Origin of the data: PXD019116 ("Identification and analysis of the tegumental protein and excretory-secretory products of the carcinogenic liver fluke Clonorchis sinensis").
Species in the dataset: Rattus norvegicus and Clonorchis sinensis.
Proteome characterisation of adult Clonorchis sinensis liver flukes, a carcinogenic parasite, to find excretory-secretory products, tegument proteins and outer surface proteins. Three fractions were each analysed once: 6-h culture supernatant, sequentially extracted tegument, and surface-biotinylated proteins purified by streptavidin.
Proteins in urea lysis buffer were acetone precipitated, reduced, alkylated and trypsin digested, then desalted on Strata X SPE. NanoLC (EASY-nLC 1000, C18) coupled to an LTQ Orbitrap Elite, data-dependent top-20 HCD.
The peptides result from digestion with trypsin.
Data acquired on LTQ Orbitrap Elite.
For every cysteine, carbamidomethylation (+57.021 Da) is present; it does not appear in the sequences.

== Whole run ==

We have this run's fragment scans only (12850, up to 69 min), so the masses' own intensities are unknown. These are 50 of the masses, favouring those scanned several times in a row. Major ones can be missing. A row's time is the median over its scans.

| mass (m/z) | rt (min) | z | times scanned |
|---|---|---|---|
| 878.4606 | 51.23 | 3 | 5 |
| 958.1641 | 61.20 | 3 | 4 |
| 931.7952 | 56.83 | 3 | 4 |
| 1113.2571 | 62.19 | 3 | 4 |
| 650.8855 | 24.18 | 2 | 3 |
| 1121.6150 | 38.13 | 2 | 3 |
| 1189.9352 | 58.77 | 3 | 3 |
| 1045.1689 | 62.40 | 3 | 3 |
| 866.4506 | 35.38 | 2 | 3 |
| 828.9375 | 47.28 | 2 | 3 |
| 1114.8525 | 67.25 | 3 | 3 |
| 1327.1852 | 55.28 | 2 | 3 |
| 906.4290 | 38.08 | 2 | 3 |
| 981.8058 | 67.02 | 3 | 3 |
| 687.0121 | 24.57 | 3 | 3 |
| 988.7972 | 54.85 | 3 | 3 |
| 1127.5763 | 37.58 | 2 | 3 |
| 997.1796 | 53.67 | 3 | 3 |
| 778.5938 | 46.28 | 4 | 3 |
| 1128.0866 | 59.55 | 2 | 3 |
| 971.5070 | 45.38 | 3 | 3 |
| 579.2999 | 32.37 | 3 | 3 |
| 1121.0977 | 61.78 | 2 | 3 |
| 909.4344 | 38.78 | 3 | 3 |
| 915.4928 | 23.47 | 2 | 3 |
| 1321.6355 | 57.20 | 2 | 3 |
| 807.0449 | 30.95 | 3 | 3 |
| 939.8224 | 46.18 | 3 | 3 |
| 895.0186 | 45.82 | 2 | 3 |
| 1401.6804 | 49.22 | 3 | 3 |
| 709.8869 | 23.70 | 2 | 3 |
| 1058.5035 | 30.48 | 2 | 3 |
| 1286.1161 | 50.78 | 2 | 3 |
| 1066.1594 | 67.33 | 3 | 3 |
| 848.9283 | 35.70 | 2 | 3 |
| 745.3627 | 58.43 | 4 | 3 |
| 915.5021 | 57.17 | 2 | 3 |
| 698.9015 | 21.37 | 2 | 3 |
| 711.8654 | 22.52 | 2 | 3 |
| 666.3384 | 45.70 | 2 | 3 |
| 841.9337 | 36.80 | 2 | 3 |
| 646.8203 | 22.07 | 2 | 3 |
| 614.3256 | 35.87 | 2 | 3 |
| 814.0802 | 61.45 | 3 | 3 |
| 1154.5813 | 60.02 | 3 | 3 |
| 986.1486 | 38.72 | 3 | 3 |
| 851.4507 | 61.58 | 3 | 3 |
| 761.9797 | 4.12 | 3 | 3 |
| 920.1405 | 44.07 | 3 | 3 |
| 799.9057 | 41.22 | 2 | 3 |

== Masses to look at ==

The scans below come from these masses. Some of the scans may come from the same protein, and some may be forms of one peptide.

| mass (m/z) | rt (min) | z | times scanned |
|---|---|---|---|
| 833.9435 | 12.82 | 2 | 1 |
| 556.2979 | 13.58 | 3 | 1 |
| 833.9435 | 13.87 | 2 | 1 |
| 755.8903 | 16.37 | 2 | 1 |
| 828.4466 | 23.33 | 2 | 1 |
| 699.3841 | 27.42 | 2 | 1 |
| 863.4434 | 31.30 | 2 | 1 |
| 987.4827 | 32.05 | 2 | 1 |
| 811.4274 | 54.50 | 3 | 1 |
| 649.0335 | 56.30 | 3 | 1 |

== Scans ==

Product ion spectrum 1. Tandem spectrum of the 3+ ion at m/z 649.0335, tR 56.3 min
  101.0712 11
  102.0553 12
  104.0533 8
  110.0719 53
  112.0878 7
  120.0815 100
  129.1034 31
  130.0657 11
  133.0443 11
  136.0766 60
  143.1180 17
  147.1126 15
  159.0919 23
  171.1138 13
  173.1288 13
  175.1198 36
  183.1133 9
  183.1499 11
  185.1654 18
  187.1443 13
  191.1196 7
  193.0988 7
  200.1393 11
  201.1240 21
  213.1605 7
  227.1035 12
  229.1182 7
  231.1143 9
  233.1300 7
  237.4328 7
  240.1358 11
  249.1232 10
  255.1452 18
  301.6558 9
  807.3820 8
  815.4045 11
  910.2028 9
Ion assignments: none made
Sequence: unknown

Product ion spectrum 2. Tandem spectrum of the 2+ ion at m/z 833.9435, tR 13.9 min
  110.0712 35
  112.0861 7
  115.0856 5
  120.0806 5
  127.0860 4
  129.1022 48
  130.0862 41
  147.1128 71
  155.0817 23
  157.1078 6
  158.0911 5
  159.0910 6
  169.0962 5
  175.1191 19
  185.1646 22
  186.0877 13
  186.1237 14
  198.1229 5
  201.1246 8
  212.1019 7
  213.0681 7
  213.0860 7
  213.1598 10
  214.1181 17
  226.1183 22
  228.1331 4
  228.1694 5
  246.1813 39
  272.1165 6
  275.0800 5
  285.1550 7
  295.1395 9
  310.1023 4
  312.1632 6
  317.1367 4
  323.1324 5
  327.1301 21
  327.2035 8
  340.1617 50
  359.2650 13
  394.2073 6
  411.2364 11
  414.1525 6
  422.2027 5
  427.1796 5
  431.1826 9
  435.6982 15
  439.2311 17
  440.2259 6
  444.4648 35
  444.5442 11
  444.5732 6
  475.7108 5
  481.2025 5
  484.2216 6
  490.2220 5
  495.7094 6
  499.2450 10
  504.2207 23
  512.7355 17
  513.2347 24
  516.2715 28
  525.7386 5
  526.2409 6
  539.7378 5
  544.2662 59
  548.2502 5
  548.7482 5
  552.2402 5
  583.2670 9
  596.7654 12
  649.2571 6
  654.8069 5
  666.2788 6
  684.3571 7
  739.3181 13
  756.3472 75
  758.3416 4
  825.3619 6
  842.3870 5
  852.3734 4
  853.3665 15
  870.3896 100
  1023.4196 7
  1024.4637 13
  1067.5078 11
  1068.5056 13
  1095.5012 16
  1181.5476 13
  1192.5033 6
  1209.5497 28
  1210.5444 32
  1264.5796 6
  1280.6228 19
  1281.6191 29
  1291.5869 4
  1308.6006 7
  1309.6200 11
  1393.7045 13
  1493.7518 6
Ion assignments:
mz,ion
147.1128,y1 +K
246.1813,y2 +V
359.2650,y3 +L
317.1367,b2 +RC
431.1826,b3 +N
544.2662,b4 +L
756.3472,b6 +PD
870.3896,b7 +N
435.6982,b7(2+)
484.2216,b8(2+) +P
1024.4637,b9 +G
512.7355,b9(2+)
1095.5012,b10 +A
548.2502,b10(2+)
1209.5497,b11 +N
1308.6006,b12 +V
654.8069,b12(2+)
129.1022,y1-H2O
130.0862,y1-NH3
228.1694,y2-H2O
1493.7518,y14-NH3
414.1525,b3-NH3
739.3181,b6-NH3
852.3734,b7-H2O
853.3665,b7-NH3
475.7108,b8-NH3(2+)
504.2207,b9-NH3(2+)
539.7378,b10-NH3(2+)
596.7654,b11-NH3(2+)
1291.5869,b12-NH3
516.2715,a4
1067.5078,a10
1181.5476,a11
1280.6228,a12
127.0860,int(PG-CO)
155.0817,int(PG)
158.0911,int(AN-CO)
185.1646,int(VL-CO)
186.0877,int(AN)
186.1237,int(NV-CO)
212.1019,int(NP)
213.0860,int(PD)
213.1598,int(VL)
214.1181,int(NV)
226.1183,int(PGA)
228.1331,int(NL)
275.0800,int(CN)
285.1550,int(ANV)
327.1301,int(PDN)
327.2035,int(NVL)
340.1617,int(NPGA)
439.2311,int(PGANV)
481.2025,int(PDNPG)
552.2402,int(PDNPGA)
112.0861,Imm-R-NH3
548.7482,b10(2+) isotope
1068.5056,a10 isotope
1210.5444,b11 isotope
1281.6191,a12 isotope
Sequence: RCNLPDNPGANVLVK
Reliability: near certain, 99%
Protein: Ag17 (A0A6M3VY08)

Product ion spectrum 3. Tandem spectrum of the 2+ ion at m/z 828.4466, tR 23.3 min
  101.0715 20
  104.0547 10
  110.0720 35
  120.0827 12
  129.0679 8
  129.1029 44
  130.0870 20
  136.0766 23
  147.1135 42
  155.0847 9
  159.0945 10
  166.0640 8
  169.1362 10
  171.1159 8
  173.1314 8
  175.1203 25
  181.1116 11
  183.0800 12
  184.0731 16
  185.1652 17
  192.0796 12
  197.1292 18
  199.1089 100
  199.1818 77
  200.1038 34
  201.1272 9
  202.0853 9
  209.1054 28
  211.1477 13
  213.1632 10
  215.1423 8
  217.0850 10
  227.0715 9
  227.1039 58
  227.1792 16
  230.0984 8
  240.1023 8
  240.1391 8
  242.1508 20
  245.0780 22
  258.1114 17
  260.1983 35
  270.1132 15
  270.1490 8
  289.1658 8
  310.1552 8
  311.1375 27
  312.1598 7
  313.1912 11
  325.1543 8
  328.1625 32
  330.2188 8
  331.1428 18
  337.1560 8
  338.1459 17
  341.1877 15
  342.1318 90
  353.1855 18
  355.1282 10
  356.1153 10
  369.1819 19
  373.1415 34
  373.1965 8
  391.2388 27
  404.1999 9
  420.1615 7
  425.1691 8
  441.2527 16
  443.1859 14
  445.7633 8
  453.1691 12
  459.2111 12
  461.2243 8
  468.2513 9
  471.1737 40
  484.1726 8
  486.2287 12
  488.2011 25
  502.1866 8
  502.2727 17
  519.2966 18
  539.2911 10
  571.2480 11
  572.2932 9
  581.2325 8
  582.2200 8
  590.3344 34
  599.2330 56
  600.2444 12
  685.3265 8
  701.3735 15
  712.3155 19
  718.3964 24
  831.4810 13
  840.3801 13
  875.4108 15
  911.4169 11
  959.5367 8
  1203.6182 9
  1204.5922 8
Ion assignments:
mz,ion
147.1135,y1 +K
260.1983,y2 +L
391.2388,y3 +M
519.2966,y4 +Q
590.3344,y5 +A
718.3964,y6 +Q
831.4810,y7 +I
959.5367,y8 +Q
1203.6182,y10 +DE
227.1792,b2 +IL
129.1029,y1-H2O
130.0870,y1-NH3
502.2727,y4-NH3
701.3735,y6-NH3
199.1818,a2
313.1912,int(IQA)
328.1625,int(QAQ)
331.1428,int(AQM)
342.1318,int(PED)
471.1737,int(PEDE)
599.2330,int(PEDEQ)
712.3155,int(PEDEQI)
101.0715,Imm-Q
104.0547,Imm-M
Sequence: ILPEDEQIQAQMLK
Reliability: near certain, 99%
Protein: Cysteine protease (G5DGC9)

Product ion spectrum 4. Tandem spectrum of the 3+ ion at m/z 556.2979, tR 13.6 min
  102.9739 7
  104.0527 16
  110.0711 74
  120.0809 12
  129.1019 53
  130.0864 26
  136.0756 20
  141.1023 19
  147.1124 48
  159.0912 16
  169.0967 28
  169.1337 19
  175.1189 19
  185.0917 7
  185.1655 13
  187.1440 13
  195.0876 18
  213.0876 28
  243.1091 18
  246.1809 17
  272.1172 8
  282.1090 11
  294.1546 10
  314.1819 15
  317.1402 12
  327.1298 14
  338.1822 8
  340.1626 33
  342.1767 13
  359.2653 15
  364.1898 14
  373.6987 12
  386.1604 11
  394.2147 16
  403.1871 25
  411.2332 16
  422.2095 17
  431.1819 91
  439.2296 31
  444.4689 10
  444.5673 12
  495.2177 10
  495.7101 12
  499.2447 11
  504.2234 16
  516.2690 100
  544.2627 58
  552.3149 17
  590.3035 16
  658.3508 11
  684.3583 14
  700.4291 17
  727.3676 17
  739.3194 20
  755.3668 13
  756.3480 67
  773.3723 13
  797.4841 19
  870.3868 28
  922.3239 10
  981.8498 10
The same neutral mass as scan 2, at another charge and at about the same time. The peaks in common include that scan's b2, b3, b4, b6, b7, y1, y2 and y3.
Ion assignments:
mz,ion
147.1124,y1 +K
246.1809,y2 +V
359.2653,y3 +L
700.4291,y7
797.4841,y8 +P
317.1402,b2 +RC
431.1819,b3 +N
544.2627,b4 +L
756.3480,b6 +PD
870.3868,b7 +N
129.1019,y1-H2O
130.0864,y1-NH3
739.3194,b6-NH3
504.2234,b9-NH3(2+)
403.1871,a3
516.2690,a4
243.1091,int(GAN)
327.1298,int(PDN)
340.1626,int(NPGA)
342.1767,int(GANV)
439.2296,int(PGANV)
552.3149,int(PGANVL)
Sequence: RCNLPDNPGANVLVK
Reliability: near certain, 99%
Protein: Ag17 (A0A6M3VY08)

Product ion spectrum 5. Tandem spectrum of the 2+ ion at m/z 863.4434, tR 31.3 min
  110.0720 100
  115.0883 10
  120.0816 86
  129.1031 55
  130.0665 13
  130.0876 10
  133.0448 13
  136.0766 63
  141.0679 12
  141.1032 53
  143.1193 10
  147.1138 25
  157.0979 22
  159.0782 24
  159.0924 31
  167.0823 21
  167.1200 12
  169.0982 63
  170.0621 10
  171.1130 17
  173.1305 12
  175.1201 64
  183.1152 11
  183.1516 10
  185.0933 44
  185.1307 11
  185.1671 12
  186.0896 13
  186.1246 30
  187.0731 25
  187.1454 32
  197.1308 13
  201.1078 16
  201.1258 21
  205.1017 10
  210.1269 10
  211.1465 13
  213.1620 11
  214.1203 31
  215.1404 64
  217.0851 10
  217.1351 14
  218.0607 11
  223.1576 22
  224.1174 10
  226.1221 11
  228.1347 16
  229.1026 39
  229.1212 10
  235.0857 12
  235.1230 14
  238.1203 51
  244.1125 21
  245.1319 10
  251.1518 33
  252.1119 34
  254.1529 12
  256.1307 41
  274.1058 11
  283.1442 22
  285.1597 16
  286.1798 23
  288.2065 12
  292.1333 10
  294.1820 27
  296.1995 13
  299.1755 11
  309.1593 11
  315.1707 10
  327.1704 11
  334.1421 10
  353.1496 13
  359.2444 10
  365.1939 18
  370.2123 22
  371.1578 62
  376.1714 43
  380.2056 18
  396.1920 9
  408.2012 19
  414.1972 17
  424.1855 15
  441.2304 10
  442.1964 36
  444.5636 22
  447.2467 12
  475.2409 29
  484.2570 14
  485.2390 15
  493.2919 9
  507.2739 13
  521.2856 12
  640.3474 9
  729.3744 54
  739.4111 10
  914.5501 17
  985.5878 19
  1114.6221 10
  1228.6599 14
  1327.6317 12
Ion assignments:
mz,ion
175.1201,y1 +R
288.2065,y2 +I
359.2444,y3 +A
914.5501,y8
985.5878,y9 +A
493.2919,y9(2+)
1114.6221,y10 +E
1228.6599,y11 +N
187.0731,b2 +GE
334.1421,b3 +F
159.0782,a2
120.0816,Imm-F
136.0766,Imm-Y
Sequence: GEFYNEASNLQLAIR selected as M+1
Reliability: very likely, 90%
Protein: NADH dehydrogenase [ubiquinone] flavoprotein 1, mitochondrial (CSKR_107651, A0A3R7FT56)

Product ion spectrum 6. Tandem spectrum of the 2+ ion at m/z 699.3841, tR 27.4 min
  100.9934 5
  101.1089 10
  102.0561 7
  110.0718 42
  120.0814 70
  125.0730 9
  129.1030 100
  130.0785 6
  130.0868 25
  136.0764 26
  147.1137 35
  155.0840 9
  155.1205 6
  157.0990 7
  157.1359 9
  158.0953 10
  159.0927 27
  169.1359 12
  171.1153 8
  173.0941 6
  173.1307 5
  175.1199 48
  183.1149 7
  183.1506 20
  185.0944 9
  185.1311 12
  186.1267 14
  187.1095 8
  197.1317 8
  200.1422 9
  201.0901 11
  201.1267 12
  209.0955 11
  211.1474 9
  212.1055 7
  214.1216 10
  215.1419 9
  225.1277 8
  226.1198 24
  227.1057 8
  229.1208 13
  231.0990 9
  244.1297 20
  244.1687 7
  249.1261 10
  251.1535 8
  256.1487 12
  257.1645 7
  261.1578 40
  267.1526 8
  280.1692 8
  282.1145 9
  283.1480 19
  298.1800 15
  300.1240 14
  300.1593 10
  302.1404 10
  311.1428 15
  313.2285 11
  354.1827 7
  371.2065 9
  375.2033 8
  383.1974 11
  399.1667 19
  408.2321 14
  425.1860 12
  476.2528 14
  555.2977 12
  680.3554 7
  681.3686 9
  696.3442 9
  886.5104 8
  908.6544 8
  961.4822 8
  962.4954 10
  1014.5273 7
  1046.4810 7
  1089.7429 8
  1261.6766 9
Ion assignments:
mz,ion
147.1137,y1 +K
261.1578,y2 +N
375.2033,y3 +N
476.2528,y4 +T
886.5104,y8
211.1474,b2 +IP
696.3442,b6
129.1030,y1-H2O
130.0868,y1-NH3
244.1297,y2-NH3
183.1506,a2
101.1089,Imm-K
159.0927,Imm-W
Sequence: IPWDPSLITNNK
Reliability: very likely, 90%
Protein: phosphatidylserine decarboxylase (CLF_101875, G7Y6R8)

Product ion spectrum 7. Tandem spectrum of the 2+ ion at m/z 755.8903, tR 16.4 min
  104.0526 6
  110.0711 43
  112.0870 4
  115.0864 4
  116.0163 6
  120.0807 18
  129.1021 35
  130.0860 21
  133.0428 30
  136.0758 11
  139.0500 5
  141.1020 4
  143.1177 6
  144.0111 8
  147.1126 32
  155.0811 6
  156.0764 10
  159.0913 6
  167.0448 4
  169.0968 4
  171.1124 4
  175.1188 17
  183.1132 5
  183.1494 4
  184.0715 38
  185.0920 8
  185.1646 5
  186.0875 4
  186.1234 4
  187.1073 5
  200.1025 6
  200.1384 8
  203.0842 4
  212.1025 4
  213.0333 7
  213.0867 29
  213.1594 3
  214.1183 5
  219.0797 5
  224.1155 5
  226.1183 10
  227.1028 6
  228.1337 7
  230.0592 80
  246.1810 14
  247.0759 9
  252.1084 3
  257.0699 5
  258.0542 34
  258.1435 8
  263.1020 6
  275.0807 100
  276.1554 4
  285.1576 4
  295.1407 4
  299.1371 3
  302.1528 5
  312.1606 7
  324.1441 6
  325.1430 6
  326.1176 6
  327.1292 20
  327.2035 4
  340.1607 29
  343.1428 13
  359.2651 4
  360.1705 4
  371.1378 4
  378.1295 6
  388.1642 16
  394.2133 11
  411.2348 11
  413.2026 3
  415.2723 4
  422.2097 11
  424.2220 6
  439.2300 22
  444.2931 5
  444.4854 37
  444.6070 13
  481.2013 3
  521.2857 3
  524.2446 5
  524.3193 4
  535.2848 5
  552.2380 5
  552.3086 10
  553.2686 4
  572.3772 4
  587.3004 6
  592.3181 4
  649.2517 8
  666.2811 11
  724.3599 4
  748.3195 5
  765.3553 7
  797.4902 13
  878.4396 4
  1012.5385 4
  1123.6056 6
Against scan 4, the neutral mass is about 156.11 Da lighter. Shared peaks include that scan's y1, y2, y3 and y8. Moved by the same mass: that scan's b3 to 275.0807 (b2 here), b4 to 388.1642 (b3 here).
Ion assignments:
mz,ion
147.1126,y1 +K
246.1810,y2 +V
359.2651,y3 +L
572.3772,y5 +NV
797.4902,y8 +PGA
1123.6056,y11 +PDN
275.0807,b2 +CN
388.1642,b3 +L
129.1021,y1-H2O
130.0860,y1-NH3
257.0699,b2-H2O
258.0542,b2-NH3
371.1378,b3-NH3
133.0428,a1
360.1705,a3
226.1183,int(PGA)
285.1576,int(ANV)
327.1292,int(PDN)
327.2035,int(NVL)
340.1607,int(NPGA)
439.2300,int(PGANV)
481.2013,int(PDNPG)
552.2380,int(PDNPGA)
Sequence: CNLPDNPGANVLVK
Reliability: near certain, 99%
Protein: Ag17 (A0A6M3VY08)

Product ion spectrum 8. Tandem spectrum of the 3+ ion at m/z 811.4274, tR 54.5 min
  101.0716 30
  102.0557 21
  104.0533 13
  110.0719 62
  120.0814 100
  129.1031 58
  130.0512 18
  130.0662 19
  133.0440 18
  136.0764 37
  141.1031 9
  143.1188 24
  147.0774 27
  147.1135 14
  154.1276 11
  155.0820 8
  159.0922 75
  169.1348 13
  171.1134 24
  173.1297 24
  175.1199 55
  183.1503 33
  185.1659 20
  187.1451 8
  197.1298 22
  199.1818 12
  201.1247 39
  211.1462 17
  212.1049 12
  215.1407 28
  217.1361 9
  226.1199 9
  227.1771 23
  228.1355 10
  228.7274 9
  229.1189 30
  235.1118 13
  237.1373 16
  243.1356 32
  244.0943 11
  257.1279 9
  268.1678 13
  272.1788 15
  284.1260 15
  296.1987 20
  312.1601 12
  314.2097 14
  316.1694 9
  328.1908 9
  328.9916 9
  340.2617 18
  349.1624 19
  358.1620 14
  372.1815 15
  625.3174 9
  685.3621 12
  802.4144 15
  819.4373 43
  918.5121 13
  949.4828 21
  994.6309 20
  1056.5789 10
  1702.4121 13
Ion assignments: none made
Sequence: unknown

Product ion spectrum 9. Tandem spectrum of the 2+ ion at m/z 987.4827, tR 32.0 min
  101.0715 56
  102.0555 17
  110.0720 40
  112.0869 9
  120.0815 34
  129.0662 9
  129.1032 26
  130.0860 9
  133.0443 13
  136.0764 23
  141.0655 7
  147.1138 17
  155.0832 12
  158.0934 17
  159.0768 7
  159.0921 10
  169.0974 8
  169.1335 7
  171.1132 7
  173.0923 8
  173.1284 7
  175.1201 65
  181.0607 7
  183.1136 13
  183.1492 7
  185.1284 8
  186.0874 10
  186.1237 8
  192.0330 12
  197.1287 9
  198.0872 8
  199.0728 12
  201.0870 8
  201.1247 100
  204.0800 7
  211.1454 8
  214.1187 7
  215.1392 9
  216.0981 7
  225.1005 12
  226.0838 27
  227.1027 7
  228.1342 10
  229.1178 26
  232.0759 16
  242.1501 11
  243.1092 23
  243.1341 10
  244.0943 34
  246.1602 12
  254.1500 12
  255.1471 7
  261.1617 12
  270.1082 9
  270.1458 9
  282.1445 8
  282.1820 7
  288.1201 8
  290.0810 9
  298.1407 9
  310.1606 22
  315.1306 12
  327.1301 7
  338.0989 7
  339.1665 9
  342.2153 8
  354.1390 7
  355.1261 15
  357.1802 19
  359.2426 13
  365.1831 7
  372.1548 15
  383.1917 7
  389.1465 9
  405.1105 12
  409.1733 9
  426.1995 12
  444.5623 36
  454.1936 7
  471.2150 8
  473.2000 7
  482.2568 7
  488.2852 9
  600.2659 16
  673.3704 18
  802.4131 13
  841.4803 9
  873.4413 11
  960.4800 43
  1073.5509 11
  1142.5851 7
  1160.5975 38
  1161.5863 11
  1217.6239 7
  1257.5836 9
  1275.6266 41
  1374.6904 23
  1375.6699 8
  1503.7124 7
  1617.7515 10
Ion assignments:
mz,ion
175.1201,y1 +R
246.1602,y2 +A
359.2426,y3 +L
488.2852,y4 +E
673.3704,y6 +NA
802.4131,y7 +E
873.4413,y8 +A
960.4800,y9 +S
1073.5509,y10 +L
1160.5975,y11 +S
1275.6266,y12 +D
1374.6904,y13 +V
1503.7124,y14 +E
1617.7515,y15 +N
229.1178,b2 +DL
357.1802,b3 +Q
471.2150,b4 +N
600.2659,b5 +E
158.0934,y1-NH3
342.2153,y3-NH3
1142.5851,y11-H2O
339.1665,b3-H2O
454.1936,b4-NH3
201.1247,a2
270.1082,int(SAE-H2O)
288.1201,int(SAE)
315.1306,int(AEN)
372.1548,int(QNE)
101.0715,Imm-Q
102.0555,Imm-E
112.0869,Imm-R-NH3
Sequence: DLQNEVDSLSAENAELAR
Reliability: near certain, 99%
Protein: Paramyosin (CSKR_105250, A0A419PMD8)

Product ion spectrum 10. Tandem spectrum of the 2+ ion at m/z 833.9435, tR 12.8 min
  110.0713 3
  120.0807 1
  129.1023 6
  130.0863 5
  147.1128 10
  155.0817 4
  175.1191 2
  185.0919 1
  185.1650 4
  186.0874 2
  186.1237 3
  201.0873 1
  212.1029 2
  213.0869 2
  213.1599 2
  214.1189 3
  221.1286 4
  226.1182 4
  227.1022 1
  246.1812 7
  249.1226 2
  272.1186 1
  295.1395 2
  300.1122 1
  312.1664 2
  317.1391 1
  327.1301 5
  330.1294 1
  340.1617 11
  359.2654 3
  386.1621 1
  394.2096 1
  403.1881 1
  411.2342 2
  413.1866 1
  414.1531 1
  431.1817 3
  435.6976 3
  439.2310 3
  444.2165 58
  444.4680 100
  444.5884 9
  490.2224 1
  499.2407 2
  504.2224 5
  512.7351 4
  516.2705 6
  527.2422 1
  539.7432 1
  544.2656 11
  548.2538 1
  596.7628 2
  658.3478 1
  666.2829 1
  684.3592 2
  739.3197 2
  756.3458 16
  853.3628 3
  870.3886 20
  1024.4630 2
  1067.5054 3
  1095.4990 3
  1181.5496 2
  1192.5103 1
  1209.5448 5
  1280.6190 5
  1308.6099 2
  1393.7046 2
The same precursor as scan 2. The peaks in common include scan 2's b9(2+), b10, b10(2+), b11, b12, y1, y2 and y3.
Ion assignments:
mz,ion
147.1128,y1 +K
246.1812,y2 +V
359.2654,y3 +L
317.1391,b2 +RC
431.1817,b3 +N
544.2656,b4 +L
756.3458,b6 +PD
870.3886,b7 +N
435.6976,b7(2+)
1024.4630,b9 +PG
512.7351,b9(2+)
1095.4990,b10 +A
548.2538,b10(2+)
1209.5448,b11 +N
1308.6099,b12 +V
129.1023,y1-H2O
130.0863,y1-NH3
300.1122,b2-NH3
414.1531,b3-NH3
527.2422,b4-NH3
739.3197,b6-NH3
853.3628,b7-NH3
504.2224,b9-NH3(2+)
539.7432,b10-NH3(2+)
1192.5103,b11-NH3
596.7628,b11-NH3(2+)
403.1881,a3
516.2705,a4
1067.5054,a10
1181.5496,a11
1280.6190,a12
226.1182,int(PGA)
327.1301,int(PDN)
340.1617,int(NPGA)
439.2310,int(PGANV)
Sequence: RCNLPDNPGANVLVK
Reliability: near certain, 99%
Protein: Ag17 (A0A6M3VY08)

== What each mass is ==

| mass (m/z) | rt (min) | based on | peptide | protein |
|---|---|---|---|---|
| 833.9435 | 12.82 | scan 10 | RCNLPDNPGANVLVK | Ag17 (A0A6M3VY08) |
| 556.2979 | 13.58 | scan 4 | RCNLPDNPGANVLVK | Ag17 (A0A6M3VY08) |
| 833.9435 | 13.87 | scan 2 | RCNLPDNPGANVLVK | Ag17 (A0A6M3VY08) |
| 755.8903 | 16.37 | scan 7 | CNLPDNPGANVLVK | Ag17 (A0A6M3VY08) |
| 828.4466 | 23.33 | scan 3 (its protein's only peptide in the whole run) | ILPEDEQIQAQMLK | Cysteine protease (G5DGC9) (rests on one peptide) |
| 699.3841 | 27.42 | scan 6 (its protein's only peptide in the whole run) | IPWDPSLITNNK | phosphatidylserine decarboxylase (G7Y6R8) (rests on one peptide) |
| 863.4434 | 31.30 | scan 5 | GEFYNEASNLQLAIR selected as M+1 | NADH dehydrogenase [ubiquinone] flavoprotein 1, mitochondrial (A0A3R7FT56) |
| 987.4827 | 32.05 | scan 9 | DLQNEVDSLSAENAELAR | Paramyosin (A0A419PMD8) |
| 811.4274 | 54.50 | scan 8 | unassigned | - |
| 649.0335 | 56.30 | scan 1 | unassigned | - |

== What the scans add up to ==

- Scans 2, 4, 7 and 10: 2 peptides of Ag17 (A0A6M3VY08). These scans cover residues 48-62 of its 139 residues.